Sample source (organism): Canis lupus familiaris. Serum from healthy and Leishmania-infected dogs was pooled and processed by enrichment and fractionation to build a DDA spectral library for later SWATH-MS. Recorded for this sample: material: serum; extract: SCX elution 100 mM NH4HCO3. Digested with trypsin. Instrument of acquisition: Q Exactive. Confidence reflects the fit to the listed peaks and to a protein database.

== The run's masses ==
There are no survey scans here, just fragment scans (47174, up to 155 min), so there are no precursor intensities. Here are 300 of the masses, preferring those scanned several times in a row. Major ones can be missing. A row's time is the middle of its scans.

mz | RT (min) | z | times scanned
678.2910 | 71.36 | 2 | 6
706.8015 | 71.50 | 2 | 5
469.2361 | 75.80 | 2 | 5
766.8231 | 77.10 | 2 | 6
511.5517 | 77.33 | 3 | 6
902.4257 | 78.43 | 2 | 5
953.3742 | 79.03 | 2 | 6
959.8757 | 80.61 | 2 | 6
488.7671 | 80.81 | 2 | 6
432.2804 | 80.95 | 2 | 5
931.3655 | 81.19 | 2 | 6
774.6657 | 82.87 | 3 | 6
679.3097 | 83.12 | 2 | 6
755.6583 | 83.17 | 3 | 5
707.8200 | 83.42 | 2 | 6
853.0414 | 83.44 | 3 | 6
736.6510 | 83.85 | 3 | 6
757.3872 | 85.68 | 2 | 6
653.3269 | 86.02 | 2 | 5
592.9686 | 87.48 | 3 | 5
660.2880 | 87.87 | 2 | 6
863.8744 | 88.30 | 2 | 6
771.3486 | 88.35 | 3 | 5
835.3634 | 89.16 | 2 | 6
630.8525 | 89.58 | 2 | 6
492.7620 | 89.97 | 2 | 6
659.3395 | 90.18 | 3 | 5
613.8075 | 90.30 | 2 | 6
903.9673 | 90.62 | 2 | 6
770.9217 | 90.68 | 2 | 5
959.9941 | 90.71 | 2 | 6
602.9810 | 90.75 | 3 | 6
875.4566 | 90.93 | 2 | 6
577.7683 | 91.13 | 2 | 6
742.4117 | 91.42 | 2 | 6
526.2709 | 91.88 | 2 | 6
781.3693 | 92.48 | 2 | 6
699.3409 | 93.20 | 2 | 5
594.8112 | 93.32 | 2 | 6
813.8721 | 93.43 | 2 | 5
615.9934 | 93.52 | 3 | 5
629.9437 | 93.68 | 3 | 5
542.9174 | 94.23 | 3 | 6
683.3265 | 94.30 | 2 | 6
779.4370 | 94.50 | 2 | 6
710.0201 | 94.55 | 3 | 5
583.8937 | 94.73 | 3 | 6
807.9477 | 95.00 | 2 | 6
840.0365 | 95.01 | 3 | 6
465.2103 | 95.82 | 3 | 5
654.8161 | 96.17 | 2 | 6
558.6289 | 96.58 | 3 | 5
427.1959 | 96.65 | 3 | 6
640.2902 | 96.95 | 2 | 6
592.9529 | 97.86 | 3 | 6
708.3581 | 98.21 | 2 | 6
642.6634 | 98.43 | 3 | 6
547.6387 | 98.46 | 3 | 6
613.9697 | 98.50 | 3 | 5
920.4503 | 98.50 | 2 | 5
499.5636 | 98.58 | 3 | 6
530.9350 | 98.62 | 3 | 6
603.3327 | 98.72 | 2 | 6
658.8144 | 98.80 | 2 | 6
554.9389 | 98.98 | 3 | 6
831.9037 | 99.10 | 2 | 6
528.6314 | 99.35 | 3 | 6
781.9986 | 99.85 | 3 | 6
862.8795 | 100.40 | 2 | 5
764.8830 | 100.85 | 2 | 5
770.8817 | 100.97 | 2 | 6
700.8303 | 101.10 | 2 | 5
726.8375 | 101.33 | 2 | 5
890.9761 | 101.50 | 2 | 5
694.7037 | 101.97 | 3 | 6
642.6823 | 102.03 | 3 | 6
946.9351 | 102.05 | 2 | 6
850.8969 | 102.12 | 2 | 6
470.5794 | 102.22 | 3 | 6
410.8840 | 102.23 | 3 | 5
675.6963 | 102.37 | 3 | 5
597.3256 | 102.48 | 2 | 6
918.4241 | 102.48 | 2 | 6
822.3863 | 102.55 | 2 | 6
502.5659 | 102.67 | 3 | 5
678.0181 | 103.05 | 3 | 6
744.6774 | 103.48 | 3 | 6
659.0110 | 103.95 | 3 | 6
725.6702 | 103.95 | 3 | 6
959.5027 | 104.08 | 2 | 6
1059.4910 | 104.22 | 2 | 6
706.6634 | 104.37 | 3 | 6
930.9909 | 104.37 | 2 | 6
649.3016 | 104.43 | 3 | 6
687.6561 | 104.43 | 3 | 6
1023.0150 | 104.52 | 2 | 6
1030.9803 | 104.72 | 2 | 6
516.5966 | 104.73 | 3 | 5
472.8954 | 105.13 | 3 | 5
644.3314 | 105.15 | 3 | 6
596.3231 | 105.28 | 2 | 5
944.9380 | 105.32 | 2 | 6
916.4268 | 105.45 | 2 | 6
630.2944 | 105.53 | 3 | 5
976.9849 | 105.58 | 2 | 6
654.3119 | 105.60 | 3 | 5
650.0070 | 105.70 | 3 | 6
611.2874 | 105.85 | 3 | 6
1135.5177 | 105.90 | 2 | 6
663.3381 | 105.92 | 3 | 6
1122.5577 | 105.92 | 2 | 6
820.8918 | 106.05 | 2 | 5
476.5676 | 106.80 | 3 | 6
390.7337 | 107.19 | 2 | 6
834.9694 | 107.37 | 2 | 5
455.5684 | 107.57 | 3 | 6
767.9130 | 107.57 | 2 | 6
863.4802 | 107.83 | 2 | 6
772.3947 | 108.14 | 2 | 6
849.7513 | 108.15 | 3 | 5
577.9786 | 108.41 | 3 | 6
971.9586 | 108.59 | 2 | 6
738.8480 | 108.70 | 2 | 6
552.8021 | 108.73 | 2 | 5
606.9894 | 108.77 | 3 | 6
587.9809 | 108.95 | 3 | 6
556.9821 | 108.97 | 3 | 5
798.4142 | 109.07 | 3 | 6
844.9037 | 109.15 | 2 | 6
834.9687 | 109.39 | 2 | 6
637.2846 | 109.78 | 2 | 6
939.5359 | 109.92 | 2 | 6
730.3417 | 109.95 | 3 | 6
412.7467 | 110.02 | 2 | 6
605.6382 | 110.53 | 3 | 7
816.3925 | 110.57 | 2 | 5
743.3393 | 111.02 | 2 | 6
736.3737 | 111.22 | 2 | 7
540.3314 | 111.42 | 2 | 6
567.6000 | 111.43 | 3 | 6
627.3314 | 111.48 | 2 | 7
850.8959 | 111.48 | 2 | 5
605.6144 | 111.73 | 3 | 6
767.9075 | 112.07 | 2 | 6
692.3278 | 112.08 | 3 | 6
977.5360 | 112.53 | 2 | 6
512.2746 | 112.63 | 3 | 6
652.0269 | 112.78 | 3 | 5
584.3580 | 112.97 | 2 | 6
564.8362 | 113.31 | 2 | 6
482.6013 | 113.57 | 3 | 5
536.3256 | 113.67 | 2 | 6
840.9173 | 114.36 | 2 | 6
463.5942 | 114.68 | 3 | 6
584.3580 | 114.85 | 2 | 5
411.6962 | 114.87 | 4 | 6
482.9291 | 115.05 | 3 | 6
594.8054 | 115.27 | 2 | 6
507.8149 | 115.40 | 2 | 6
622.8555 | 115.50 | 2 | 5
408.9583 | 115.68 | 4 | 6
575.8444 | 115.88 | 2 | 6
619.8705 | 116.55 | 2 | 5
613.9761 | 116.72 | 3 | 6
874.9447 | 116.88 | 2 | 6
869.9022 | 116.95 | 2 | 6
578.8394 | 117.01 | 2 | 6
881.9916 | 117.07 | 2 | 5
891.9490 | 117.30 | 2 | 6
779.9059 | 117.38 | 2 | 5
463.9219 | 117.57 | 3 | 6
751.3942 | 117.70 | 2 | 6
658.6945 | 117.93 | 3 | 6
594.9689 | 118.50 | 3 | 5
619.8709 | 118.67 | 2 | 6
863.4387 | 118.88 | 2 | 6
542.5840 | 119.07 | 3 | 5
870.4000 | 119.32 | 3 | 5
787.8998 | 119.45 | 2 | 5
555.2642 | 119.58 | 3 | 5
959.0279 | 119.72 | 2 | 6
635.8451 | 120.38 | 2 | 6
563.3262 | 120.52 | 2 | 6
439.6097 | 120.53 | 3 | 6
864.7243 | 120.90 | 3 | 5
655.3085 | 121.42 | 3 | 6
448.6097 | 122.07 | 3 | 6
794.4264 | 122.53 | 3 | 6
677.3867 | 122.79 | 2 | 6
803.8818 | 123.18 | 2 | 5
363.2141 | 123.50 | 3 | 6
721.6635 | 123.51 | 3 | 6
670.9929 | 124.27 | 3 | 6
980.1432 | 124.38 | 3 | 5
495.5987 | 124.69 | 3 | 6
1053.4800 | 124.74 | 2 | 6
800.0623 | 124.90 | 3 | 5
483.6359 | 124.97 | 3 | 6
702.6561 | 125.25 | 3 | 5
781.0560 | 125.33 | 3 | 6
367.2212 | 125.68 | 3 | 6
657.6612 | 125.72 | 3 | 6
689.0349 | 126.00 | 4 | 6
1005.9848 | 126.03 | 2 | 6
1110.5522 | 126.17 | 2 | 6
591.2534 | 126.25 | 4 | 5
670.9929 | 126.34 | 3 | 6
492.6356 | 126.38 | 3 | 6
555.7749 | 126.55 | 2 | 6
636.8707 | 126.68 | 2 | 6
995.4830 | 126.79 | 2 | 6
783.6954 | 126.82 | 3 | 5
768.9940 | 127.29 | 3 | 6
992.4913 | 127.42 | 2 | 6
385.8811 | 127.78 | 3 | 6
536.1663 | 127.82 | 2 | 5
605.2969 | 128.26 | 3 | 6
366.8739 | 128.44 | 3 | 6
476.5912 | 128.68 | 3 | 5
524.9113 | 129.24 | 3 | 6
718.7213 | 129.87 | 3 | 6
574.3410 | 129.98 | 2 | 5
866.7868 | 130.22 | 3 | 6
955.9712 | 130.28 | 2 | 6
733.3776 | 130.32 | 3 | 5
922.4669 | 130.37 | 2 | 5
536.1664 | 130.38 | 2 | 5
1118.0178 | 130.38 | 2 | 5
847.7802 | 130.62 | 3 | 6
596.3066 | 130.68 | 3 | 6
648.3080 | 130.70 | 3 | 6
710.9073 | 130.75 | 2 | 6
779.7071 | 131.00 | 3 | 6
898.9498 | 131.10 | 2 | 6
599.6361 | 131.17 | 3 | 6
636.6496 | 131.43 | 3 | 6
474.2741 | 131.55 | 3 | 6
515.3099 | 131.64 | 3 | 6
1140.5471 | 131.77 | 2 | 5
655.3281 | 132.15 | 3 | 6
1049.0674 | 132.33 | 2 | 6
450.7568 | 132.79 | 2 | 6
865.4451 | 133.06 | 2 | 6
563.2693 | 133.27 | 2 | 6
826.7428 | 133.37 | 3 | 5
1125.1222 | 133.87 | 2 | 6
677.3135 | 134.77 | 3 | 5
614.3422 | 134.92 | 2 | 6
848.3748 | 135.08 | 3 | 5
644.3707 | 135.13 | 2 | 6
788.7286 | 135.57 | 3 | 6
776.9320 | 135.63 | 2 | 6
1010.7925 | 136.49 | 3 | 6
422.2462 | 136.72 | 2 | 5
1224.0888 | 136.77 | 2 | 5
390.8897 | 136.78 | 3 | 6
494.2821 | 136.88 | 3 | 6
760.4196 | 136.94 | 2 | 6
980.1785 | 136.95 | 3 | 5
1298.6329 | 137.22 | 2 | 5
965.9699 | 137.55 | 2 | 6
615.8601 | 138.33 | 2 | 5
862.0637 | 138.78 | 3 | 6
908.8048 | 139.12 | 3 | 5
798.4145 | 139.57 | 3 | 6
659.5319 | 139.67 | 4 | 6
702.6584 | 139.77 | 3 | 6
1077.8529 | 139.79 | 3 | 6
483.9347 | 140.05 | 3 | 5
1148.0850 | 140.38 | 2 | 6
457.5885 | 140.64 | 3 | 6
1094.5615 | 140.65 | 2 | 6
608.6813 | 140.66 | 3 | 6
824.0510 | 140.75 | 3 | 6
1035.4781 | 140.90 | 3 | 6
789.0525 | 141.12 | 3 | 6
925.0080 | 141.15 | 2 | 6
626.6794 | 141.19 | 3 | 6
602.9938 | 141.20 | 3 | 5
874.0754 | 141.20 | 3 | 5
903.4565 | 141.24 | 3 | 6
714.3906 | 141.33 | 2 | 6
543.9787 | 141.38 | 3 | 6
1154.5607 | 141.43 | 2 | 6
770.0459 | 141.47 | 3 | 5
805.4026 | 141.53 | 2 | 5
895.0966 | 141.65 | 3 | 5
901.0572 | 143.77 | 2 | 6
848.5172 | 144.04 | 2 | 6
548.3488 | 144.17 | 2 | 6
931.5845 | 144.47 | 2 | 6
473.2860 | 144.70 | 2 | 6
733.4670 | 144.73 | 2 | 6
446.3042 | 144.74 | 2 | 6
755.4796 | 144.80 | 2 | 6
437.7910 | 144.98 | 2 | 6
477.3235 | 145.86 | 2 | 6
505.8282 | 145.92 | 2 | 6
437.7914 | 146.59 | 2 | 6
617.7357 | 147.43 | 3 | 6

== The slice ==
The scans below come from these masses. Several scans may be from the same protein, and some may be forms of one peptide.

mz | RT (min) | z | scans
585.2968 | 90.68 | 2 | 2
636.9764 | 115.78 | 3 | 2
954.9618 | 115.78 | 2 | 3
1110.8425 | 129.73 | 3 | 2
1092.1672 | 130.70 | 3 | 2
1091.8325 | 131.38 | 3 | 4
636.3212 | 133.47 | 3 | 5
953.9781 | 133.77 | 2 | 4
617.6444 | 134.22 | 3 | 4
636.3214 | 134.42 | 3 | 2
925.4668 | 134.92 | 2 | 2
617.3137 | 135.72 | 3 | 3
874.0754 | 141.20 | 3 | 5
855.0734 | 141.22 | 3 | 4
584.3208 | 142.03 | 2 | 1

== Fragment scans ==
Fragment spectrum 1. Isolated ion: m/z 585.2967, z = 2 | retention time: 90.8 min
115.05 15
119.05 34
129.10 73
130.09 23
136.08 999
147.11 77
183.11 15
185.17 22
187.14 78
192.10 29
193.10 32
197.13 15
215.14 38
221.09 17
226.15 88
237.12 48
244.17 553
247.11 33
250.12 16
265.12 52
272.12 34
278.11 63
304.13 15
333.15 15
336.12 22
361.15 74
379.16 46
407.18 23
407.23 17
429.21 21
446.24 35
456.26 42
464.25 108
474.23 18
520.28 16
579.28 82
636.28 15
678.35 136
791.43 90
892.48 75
Ions assigned: y1 147.11, y2 244.17, y3 407.23, y4 464.25, y5 579.28, y6 678.35, y7 791.43, y8 892.48, b2 115.05, b3 278.11, b4 379.16, y1-H2O 129.10, y1-NH3 130.09, y2-H2O 226.15, y4-H2O 446.24, b4-H2O 361.15, b5-H2O 474.23, a3 250.12, internal-TL-CO 187.14, internal-GY-CO 193.10, internal-TL-H2O 197.13, internal-TL 215.14, internal-GY 221.09, internal-YT-CO 237.12, internal-YT-H2O 247.11, internal-YT 265.12, internal-VDG 272.12, internal-DGY 336.12, immonium Y 136.08
Candidate: GGYTLVDGYPK, very strong, 99%

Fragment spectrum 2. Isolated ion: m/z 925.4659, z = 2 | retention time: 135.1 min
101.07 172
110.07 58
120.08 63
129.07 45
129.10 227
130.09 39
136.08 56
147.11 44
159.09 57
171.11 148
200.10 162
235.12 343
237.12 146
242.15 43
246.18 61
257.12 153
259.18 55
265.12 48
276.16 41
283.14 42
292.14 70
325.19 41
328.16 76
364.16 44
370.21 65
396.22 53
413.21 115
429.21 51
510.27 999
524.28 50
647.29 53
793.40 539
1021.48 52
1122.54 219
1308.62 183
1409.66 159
Ions assigned: y1 147.11, y2 276.16, y4 510.27, y6 793.40, b2 171.11, b3 242.15, b4 370.21, y1-H2O 129.10, y1-NH3 130.09, b6-H2O 524.28, internal-GA 129.07, internal-AQ 200.10, internal-PH 235.12, internal-GAQ 257.12, internal-GAQA 328.16, internal-PHE 364.16, immonium Q 101.07, immonium H 110.07, immonium W 159.09
Candidate: LGAQATWTEVPWPHEK, very strong, 99%

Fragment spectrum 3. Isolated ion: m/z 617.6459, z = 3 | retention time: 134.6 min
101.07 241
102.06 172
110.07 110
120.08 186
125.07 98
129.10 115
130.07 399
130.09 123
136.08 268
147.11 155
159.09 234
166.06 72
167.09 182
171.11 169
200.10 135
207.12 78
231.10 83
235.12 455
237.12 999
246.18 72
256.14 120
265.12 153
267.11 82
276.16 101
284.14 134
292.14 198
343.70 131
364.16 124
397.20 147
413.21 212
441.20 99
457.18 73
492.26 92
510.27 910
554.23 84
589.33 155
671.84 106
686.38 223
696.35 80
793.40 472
Ions assigned: y1 147.11, y2 276.16, y3 413.21, y4 510.27, y5 696.35, y6 793.40, y6^2 397.20, b2 171.11, y1-H2O 129.10, y1-NH3 130.09, y4-H2O 492.26, internal-PHE 364.16, immonium Q 101.07, immonium E 102.06, immonium H 110.07, immonium W 159.09
Candidate: LGAQATWTEVPWPHEK with an M+1 precursor, strong, 90%

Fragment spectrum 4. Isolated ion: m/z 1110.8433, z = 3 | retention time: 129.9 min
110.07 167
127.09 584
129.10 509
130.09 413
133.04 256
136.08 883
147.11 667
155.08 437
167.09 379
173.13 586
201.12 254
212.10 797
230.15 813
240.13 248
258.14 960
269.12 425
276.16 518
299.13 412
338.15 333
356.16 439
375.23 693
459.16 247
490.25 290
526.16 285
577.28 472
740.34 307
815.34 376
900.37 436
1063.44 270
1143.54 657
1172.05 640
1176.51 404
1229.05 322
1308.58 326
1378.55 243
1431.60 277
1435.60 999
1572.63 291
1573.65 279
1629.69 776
Ions assigned: y1 147.11, y2 276.16, y3 375.23, y4 490.25, y5 577.28, y6 740.34, y7 900.37, y8 1063.44, y9 1176.51, y12 1435.60, y13 1629.69, y13^2 815.34, y19^2 1143.54, y20^2 1172.05, b2 201.12, b3 258.14, y1-H2O 129.10, y1-NH3 130.09, b3-H2O 240.13, a2 173.13, a3 230.15, internal-GP-CO 127.09, internal-GP 155.08, internal-PN 212.10, internal-GPN 269.12, internal-PNS 299.13, internal-GPNS 356.16, internal-PNSC(+57.02) 459.16, internal-C(+57.02)YSD 526.16, immonium H 110.07, immonium C(cam) 133.04, immonium Y 136.08
Candidate: SLGPNSC(+57.02)SANGPGLYLIH(+57.02)GSDLYC(+57.02)YSDVEK, moderate, 75%

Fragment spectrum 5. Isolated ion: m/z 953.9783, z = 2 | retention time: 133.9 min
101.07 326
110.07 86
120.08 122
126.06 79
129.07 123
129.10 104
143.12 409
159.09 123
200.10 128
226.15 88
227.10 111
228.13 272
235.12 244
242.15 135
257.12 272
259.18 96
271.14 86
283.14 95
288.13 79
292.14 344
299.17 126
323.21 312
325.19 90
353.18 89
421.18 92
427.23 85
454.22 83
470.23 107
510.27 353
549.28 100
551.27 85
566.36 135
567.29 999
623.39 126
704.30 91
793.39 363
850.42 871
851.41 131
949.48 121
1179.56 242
Ions assigned: y4 567.29, y6 850.42, y7 949.48, b3 242.15, y1-H2O 129.10, y4-H2O 549.28, b4-NH3 353.18, a2 143.12, internal-GA 129.07, internal-AQ 200.10, internal-GAQ 257.12, internal-TW 288.13, internal-PH(+57.02) 292.14, internal-PH(+57.02)E 421.18, immonium Q 101.07, immonium H 110.07, immonium W 159.09
Candidate: LGAQATWTEVPWPH(+57.02)EK, very weak, 30% or LGAQATWTEVPWPHE(+57.02)K, very weak, 10%
These differ only in where the modification sits.

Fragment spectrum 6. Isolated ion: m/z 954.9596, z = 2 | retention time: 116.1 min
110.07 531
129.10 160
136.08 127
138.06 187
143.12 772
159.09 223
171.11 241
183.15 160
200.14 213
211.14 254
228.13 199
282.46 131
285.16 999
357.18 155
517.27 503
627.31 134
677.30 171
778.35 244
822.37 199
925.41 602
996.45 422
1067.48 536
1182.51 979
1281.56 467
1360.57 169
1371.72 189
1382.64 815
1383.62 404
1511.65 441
Ions assigned: y5 517.27, y6 677.30, y7 778.35, y8 925.41, y9 996.45, y10 1067.48, y11 1182.51, y12 1281.56, y13 1382.64, y14 1511.65, b2 171.11, b3 285.16, a2 143.12, internal-IN-CO 200.14, internal-IN 228.13
Candidate: GINLETVDAAFTC(+57.02)PGTSR, very strong, 99%

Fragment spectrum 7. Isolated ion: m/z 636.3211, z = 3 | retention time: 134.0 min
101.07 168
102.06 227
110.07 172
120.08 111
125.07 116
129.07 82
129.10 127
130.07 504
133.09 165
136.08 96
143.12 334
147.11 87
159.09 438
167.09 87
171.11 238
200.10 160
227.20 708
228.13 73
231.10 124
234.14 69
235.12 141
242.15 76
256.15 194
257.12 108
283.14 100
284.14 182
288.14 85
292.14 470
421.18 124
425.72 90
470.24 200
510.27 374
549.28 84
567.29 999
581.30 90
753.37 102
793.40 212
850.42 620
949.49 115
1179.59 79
Ions assigned: none
Candidate: no peptide assigned

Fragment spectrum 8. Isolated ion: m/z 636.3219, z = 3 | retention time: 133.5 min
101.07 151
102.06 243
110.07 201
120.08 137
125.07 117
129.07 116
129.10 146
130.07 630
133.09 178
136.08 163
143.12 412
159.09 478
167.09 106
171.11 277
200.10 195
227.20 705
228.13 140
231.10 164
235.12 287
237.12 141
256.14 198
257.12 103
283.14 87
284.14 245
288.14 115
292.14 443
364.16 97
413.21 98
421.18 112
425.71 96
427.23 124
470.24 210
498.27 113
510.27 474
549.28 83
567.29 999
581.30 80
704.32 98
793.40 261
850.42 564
Ions assigned: y3 413.21, y4 510.27, y6 793.40, b1 171.11, b2 228.13, b4 427.23, b5 498.27, y1-H2O 129.10, b6-H2O 581.30, a1 143.12, internal-GAQ 257.12, internal-PHE 364.16, immonium Q 101.07, immonium E 102.06, immonium H 110.07, immonium W 159.09
Candidate: (+57.02)-LGAQATWTEVPWPHEK, very weak, 25% or LGAQATWTEVPWPH(+57.02)EK, very weak, 10%
These differ only in where the modification sits.

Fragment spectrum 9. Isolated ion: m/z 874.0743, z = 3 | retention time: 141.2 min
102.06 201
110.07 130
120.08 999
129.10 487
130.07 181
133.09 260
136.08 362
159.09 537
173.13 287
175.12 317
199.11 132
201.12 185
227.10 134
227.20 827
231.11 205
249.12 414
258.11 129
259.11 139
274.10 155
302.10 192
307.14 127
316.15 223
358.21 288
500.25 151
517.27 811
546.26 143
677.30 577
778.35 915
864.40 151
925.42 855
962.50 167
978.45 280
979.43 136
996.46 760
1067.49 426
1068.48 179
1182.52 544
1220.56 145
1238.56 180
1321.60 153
Ions assigned: y1 175.12, y5 517.27, y6 677.30, y7 778.35, y8 925.42, y10 1067.49, y11 1182.52, b9 996.46, y5-NH3 500.25, b2-H2O 259.11, b8-H2O 864.40, b9-H2O 978.45, b9-NH3 979.43, b10-H2O^2 546.26, a1 102.06, a2 249.12, internal-TV-CO 173.13, internal-TV 201.12, internal-DAA 258.11, internal-TVD 316.15, immonium H 110.07, immonium F 120.08
Candidate: EFGSPH(+57.02)GINLETVDAAFTC(+57.02)PGTSR, very weak, 30%

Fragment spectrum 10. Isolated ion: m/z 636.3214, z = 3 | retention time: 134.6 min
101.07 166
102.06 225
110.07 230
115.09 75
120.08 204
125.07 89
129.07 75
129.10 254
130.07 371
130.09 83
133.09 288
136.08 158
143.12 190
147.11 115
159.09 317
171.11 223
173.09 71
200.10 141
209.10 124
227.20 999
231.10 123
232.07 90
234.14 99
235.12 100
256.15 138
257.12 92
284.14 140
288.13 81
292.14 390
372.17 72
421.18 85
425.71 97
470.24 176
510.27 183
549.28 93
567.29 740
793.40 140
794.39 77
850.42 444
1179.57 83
Ions assigned: y1 147.11, y3 470.24, y4 567.29, y6 850.42, y6^2 425.71, b2 171.11, y1-H2O 129.10, y1-NH3 130.09, y4-H2O 549.28, a2 143.12, internal-GAQ 257.12, internal-PH(+57.02)E 421.18, immonium Q 101.07, immonium E 102.06, immonium H 110.07, immonium W 159.09
Candidate: LGAQATWTEVPWPH(+57.02)EK, very weak, 30% or LGAQATWTEVPWPHE(+57.02)K, very weak, 10%
These differ only in where the modification sits.

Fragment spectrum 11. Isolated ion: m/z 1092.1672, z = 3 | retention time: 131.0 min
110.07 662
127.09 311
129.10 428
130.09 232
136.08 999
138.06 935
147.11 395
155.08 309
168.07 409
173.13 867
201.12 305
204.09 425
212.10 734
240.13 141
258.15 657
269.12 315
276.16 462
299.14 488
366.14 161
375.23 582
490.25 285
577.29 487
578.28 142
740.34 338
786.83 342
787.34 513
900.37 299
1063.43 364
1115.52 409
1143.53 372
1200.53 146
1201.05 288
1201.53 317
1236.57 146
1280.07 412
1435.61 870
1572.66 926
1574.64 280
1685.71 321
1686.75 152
Ions assigned: y1 147.11, y2 276.16, y3 375.23, y4 490.25, y5 577.29, y6 740.34, y7 900.37, y8 1063.43, y12 1435.61, y13 1572.66, y13^2 786.83, y20^2 1143.53, y21^2 1201.05, y22^2 1236.57, y23^2 1280.07, b2 201.12, b3 258.15, y1-H2O 129.10, y1-NH3 130.09, b3-H2O 240.13, a2 173.13, internal-GP-CO 127.09, internal-GP 155.08, internal-PN 212.10, internal-GPN 269.12, internal-PNS 299.14, immonium H 110.07, immonium Y 136.08, y13^2 isotope 787.34
Candidate: SLGPNSC(+57.02)SAN(+0.98)GPGLYLIHGSDLYC(+57.02)YSDVEK, moderate, 70%

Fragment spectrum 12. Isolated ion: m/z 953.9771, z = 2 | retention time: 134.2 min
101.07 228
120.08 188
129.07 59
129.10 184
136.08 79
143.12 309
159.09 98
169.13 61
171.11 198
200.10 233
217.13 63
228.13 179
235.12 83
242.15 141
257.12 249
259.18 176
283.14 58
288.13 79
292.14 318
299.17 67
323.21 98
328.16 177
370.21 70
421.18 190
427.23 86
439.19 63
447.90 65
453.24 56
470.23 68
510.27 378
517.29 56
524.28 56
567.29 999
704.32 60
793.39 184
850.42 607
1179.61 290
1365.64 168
Ions assigned: y3 470.23, y4 567.29, y6 850.42, b2 171.11, b3 242.15, b4 370.21, y1-H2O 129.10, b6-H2O 524.28, a2 143.12, internal-GA 129.07, internal-AQ 200.10, internal-GAQ 257.12, internal-TW 288.13, internal-PH(+57.02) 292.14, internal-GAQA 328.16, internal-PH(+57.02)E 421.18, internal-PWPH(+57.02)E 704.32, immonium Q 101.07, immonium W 159.09
Candidate: LGAQATWTEVPWPH(+57.02)EK, very weak, 30% or LGAQATWTEVPWPHE(+57.02)K, very weak, 10%
These differ only in where the modification sits.

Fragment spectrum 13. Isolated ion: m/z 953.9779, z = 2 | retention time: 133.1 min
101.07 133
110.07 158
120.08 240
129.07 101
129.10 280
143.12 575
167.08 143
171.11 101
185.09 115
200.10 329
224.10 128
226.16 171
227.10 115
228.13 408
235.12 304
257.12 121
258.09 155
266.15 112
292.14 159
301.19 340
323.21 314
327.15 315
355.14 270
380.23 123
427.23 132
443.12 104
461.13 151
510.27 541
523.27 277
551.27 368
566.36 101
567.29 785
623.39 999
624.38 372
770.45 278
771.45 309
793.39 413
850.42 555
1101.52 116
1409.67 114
Ions assigned: y4 510.27, y6 793.39, y11 1409.67, b1 171.11, b2 228.13, b4 427.23, y1-H2O 129.10, a1 143.12, internal-GAQ 257.12, immonium Q 101.07, immonium H 110.07
Candidate: (+57.02)-LGAQATWTEVPWPHEK, very weak, 35%

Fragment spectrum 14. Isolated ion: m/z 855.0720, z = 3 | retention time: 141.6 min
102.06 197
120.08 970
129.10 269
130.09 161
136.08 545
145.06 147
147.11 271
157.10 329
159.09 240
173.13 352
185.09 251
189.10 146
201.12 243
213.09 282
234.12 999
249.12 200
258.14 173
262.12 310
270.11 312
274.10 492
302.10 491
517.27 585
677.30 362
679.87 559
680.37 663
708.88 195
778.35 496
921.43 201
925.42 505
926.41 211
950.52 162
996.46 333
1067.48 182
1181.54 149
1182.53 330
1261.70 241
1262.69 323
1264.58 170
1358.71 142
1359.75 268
Against scan 6, the neutral mass is about 654.29 Da heavier. Recurring here: scan 6's y5, y6, y7, y8, y9, y10 and y11.
Ions assigned: y5 517.27, y6 677.30, y7 778.35, y8 925.42, y9 996.46, y10 1067.48, y11 1182.53, b9-H2O 921.43, b12-H2O 1264.58, a1 102.06, a2 249.12, immonium F 120.08
Candidate: EFGSPHGINLETVDAAFTC(+57.02)PGTSR, strong, 90%

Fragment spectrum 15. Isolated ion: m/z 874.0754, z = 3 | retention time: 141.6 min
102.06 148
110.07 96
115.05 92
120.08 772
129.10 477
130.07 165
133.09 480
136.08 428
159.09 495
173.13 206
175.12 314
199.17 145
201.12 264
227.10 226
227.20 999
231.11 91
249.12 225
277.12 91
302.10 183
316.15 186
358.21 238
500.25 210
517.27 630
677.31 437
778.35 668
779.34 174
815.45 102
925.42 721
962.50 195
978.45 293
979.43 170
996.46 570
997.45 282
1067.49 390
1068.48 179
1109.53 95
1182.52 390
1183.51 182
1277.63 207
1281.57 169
Ions assigned: y1 175.12, y5 517.27, y6 677.31, y7 778.35, y8 925.42, y10 1067.49, y11 1182.52, y12 1281.57, b2 277.12, b9 996.46, b10 1109.53, y5-NH3 500.25, b9-H2O 978.45, b9-NH3 979.43, a1 102.06, a2 249.12, internal-TV-CO 173.13, internal-TV 201.12, internal-TVD 316.15, immonium H 110.07, immonium F 120.08
Candidate: EFGSPH(+57.02)GINLETVDAAFTC(+57.02)PGTSR, very weak, 30%

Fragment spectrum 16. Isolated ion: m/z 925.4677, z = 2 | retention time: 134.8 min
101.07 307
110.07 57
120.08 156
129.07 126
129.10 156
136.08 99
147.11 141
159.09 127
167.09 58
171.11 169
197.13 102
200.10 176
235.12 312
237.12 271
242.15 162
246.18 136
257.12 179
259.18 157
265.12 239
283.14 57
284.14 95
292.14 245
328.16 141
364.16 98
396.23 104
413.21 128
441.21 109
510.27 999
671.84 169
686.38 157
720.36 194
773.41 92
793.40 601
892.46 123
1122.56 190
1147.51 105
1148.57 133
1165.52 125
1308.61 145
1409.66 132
Same precursor as scan 2 and at about the same time. Shared peaks include scan 2's b2, b3, y1, y4 and y6.
Ions assigned: y1 147.11, y3 413.21, y4 510.27, y6 793.40, y7 892.46, y9 1122.56, b2 171.11, b3 242.15, y1-H2O 129.10, internal-GAQ 257.12, internal-GAQA 328.16, internal-PHE 364.16, immonium Q 101.07, immonium H 110.07, immonium W 159.09
Candidate: LGAQATWTEVPWPHEK, very strong, 99%

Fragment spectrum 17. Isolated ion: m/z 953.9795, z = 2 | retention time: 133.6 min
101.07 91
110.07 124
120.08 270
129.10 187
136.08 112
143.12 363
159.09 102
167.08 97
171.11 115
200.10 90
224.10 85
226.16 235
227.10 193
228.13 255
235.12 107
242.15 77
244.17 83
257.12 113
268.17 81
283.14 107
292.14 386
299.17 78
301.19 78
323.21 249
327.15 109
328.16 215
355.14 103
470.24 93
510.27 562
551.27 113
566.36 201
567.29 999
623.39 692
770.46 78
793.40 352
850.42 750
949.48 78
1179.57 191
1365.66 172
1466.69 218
Relative to scan 16, the neutral mass is about 57.02 Da heavier. Shared peaks include that scan's b2 and b3. Shifted by that mass: scan 16's y3 to 470.24, y4 to 567.29, y6 to 850.42, y7 to 949.48, y9 to 1179.57.
Ions assigned: y3 470.24, y4 567.29, y6 850.42, y7 949.48, y9 1179.57, y10 1365.66, y11 1466.69, b2 171.11, b3 242.15, y1-H2O 129.10, a2 143.12, internal-GAQ 257.12, internal-GAQA 328.16, immonium Q 101.07, immonium H 110.07, immonium W 159.09
Candidate: LGAQATWTEVPWPH(+57.02)EK, weak, 55% or LGAQATWTEVPWPHE(+57.02)K, very weak, 20%
These differ only in where the modification sits.

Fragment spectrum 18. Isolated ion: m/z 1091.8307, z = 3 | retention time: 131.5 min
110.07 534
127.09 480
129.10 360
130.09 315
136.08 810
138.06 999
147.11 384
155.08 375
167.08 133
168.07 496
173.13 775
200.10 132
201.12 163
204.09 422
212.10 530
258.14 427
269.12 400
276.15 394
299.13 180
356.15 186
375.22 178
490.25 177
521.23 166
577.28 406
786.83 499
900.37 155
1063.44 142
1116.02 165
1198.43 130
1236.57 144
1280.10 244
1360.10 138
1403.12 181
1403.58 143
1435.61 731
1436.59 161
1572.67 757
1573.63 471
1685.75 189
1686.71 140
Ions assigned: y1 147.11, y2 276.15, y3 375.22, y4 490.25, y5 577.28, y7 900.37, y8 1063.44, y12 1435.61, y13 1572.67, y13^2 786.83, y14 1685.75, y25^2 1403.12, b2 201.12, b3 258.14, y1-H2O 129.10, y1-NH3 130.09, a2 173.13, internal-GP-CO 127.09, internal-GP 155.08, internal-PN 212.10, internal-GPN 269.12, internal-PNS 299.13, internal-GPNS 356.15, immonium H 110.07, immonium Y 136.08
Candidate: SLGPNSC(+57.02)SANGPGLYLIHGSDLYC(+57.02)YSDVEK, strong, 90%

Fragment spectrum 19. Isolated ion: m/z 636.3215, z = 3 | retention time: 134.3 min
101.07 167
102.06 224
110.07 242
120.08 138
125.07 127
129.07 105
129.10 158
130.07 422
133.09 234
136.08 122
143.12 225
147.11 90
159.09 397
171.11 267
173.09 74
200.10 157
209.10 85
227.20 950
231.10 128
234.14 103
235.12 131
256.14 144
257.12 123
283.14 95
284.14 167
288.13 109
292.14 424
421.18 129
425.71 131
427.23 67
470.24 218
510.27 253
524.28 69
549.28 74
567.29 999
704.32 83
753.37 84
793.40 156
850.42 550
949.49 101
Ions assigned: y1 147.11, y3 470.24, y4 567.29, y5 753.37, y6 850.42, y6^2 425.71, y7 949.49, b2 171.11, y1-H2O 129.10, y4-H2O 549.28, b6-H2O 524.28, a2 143.12, internal-GA 129.07, internal-AT 173.09, internal-AQ 200.10, internal-TE 231.10, internal-PW-CO 256.14, internal-GAQ 257.12, internal-PW 284.14, internal-TW 288.13, internal-PH(+57.02) 292.14, internal-PH(+57.02)E 421.18, internal-PWPH(+57.02)E 704.32, immonium Q 101.07, immonium E 102.06, immonium H 110.07, immonium W 159.09
Candidate: LGAQATWTEVPWPH(+57.02)EK, very weak, 30% or LGAQATWTEVPWPHE(+57.02)K, very weak, 10%
These differ only in where the modification sits.

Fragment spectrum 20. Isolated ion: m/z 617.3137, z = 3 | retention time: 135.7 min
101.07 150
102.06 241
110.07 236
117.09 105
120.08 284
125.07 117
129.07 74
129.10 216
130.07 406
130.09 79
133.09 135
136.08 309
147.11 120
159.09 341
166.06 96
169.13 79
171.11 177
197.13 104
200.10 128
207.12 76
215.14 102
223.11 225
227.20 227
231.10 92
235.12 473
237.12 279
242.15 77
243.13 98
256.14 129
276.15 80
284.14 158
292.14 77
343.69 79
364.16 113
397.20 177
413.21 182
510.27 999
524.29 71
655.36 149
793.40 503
The same neutral mass as scan 16, at another charge. Shared peaks include scan 16's b2, b3, y1, y3, y4 and y6.
Ions assigned: y1 147.11, y2 276.15, y3 413.21, y4 510.27, y6 793.40, y6^2 397.20, b2 171.11, b3 242.15, y1-H2O 129.10, y1-NH3 130.09, b6-H2O 524.29, internal-PHE 364.16, immonium Q 101.07, immonium E 102.06, immonium H 110.07, immonium W 159.09
Candidate: LGAQATWTEVPWPHEK, strong, 90%

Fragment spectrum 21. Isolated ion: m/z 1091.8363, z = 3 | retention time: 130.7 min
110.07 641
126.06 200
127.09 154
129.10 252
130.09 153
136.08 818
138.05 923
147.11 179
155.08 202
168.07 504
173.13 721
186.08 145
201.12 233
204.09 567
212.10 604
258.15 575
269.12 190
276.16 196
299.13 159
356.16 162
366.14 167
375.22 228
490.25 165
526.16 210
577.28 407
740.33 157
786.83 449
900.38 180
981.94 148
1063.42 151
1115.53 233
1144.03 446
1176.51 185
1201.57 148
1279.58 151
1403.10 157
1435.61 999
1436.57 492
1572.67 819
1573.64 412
The same precursor as scan 18. Recurring here: that scan's y4, y5, y7, y8, y12, y13, y13^2 and y25^2.
Ions assigned: y1 147.11, y2 276.16, y3 375.22, y4 490.25, y5 577.28, y7 900.38, y8 1063.42, y9 1176.51, y12 1435.61, y13 1572.67, y13^2 786.83, y23^2 1279.58, y25^2 1403.10, b2 201.12, b3 258.15, y1-H2O 129.10, y1-NH3 130.09, a2 173.13, internal-GP-CO 127.09, internal-GP 155.08, internal-PN 212.10, internal-GPN 269.12, internal-PNS 299.13, internal-GPNS 356.16, internal-C(+57.02)YSD 526.16, immonium H 110.07, immonium Y 136.08
Candidate: SLGPNSC(+57.02)SANGPGLYLIHGSDLYC(+57.02)YSDVEK, strong, 90%

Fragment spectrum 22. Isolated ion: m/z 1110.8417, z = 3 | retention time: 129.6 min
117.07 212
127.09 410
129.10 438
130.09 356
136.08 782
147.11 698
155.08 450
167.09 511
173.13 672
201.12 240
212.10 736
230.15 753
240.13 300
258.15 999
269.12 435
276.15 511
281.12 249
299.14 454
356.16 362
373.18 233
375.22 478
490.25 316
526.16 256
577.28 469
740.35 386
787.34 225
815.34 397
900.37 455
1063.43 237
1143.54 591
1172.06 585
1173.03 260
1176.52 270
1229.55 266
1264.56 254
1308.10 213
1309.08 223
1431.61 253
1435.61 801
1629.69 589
Relative to scan 21, this peptide measures about 57.02 Da heavier. Shared peaks include that scan's y2, y3, y4, y5, y7, y8, y9 and y12. Moved by the same mass, divided by the ion's charge: that scan's y13 to 1629.69, y13^2 to 815.34, y23^2 to 1308.10, y25^2 to 1431.61.
Ions assigned: y1 147.11, y2 276.15, y3 375.22, y4 490.25, y5 577.28, y6 740.35, y7 900.37, y8 1063.43, y9 1176.52, y12 1435.61, y13 1629.69, y13^2 815.34, y19^2 1143.54, y20^2 1172.06, y23^2 1308.10, y25^2 1431.61, b2 201.12, b3 258.15, y1-H2O 129.10, y1-NH3 130.09, b3-H2O 240.13, a2 173.13, a3 230.15, internal-GP-CO 127.09, internal-GP 155.08, internal-PN 212.10, internal-GPN 269.12, internal-PNS-H2O 281.12, internal-PNS 299.14, internal-GPNS 356.16, internal-C(+57.02)YSD 526.16, immonium Y 136.08
Candidate: SLGPNSC(+57.02)SANGPGLYLIH(+57.02)GSDLYC(+57.02)YSDVEK, moderate, 75%

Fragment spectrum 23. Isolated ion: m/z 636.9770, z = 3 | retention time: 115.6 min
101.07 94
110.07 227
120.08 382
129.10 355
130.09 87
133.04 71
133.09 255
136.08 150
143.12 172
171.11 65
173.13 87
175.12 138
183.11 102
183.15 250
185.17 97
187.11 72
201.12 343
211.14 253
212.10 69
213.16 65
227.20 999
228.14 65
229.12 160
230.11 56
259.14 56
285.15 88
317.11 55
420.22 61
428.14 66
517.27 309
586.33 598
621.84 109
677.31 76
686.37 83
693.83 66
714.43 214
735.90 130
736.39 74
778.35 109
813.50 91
The same neutral mass as scan 6, at another charge and at about the same time. Shared peaks include that scan's b2, b3, y5, y6 and y7.
Ions assigned: y1 175.12, y4 420.22, y5 517.27, y5^2 259.14, y6 677.31, y7 778.35, b2 171.11, b3 285.15, a2 143.12, immonium F 120.08, immonium C(cam) 133.04
Candidate: GINLETVDAAFTC(+57.02)PGTSR, strong, 90%

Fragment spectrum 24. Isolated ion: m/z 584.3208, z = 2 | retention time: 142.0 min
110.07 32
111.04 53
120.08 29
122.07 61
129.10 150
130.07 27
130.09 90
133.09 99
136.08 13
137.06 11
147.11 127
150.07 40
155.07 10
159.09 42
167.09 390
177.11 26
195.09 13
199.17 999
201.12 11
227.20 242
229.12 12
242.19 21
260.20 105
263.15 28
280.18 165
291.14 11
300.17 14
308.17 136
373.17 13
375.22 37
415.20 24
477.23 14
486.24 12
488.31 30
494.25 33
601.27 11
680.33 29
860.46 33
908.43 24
Ions assigned: y1 147.11, y2 260.20, y3 375.22, y4 488.31, y6 860.46, b1 195.09, b2 308.17, b3 494.25, b4 680.33, b6 908.43, y1-H2O 129.10, y1-NH3 130.09, y2-H2O 242.19, a1 167.09, a2 280.18, internal-WLD 415.20, internal-WWLD 601.27, immonium H 110.07, immonium W 159.09
Candidate: (+57.02)-HLWWLDLK, weak, 55% or H(+57.02)LWWLDLK, very weak, 35%
These differ only in where the modification sits.

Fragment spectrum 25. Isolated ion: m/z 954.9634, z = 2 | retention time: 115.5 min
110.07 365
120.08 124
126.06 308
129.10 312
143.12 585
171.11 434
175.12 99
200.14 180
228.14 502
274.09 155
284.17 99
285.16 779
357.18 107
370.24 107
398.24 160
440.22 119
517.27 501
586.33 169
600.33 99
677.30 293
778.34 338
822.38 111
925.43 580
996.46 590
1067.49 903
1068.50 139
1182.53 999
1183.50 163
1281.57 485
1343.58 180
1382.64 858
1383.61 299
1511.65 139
The same neutral mass as scan 23, at another charge and at about the same time. The peaks in common include scan 23's b2, b3, y1, y5, y6 and y7.
Ions assigned: y1 175.12, y5 517.27, y6 677.30, y7 778.34, y8 925.43, y9 996.46, y10 1067.49, y11 1182.53, y12 1281.57, y13 1382.64, y14 1511.65, b2 171.11, b3 285.16, b4 398.24, a2 143.12, a4 370.24, internal-IN-CO 200.14, internal-IN 228.14, internal-NLE 357.18, immonium F 120.08
Candidate: GINLETVDAAFTC(+57.02)PGTSR, very strong, 99%

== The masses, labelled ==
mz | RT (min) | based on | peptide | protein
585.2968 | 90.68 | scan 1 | GGYTLVDGYPK | HPX
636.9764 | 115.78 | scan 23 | GINLETVDAAFTC(+57.02)PGTSR | HPX
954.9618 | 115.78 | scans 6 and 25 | GINLETVDAAFTC(+57.02)PGTSR | HPX
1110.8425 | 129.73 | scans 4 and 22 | SLGPNSC(+57.02)SANGPGLYLIH(+57.02)GSDLYC(+57.02)YSDVEK (uncertain) | HPX, if the peptide is right
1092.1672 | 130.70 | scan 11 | SLGPNSC(+57.02)SAN(+0.98)GPGLYLIHGSDLYC(+57.02)YSDVEK (uncertain) | HPX, if the peptide is right
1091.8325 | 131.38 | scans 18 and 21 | SLGPNSC(+57.02)SANGPGLYLIHGSDLYC(+57.02)YSDVEK | HPX
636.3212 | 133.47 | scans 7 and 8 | (+57.02)-LGAQATWTEVPWPHEK (only a guess) | HPX, if the peptide is right
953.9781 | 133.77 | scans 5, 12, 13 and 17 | LGAQATWTEVPWPH(+57.02)EK (uncertain) | HPX, if the peptide is right
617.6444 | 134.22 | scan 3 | LGAQATWTEVPWPHEK with an M+1 precursor | HPX
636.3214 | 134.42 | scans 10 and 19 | LGAQATWTEVPWPH(+57.02)EK (only a guess) | HPX, if the peptide is right
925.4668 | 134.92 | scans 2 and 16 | LGAQATWTEVPWPHEK | HPX
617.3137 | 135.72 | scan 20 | LGAQATWTEVPWPHEK | HPX
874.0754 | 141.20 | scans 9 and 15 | EFGSPH(+57.02)GINLETVDAAFTC(+57.02)PGTSR (only a guess) | HPX, if the peptide is right
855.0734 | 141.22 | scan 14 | EFGSPHGINLETVDAAFTC(+57.02)PGTSR | HPX
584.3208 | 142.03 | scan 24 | (+57.02)-HLWWLDLK (site uncertain) | HPX

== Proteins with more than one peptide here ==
- Scans 1, 2, 3, 6, 14, 16, 18, 20, 21, 23, 24 and 25: 6 peptides of Hemopexin (HPX, A0A8C0T7L3). These scans cover residues 329-339, 344-367, 375-398 and 408-437 of its 458 residues. Scans 4, 5, 8, 9, 10, 11, 12, 13, 15, 17, 19 and 22 may belong here too.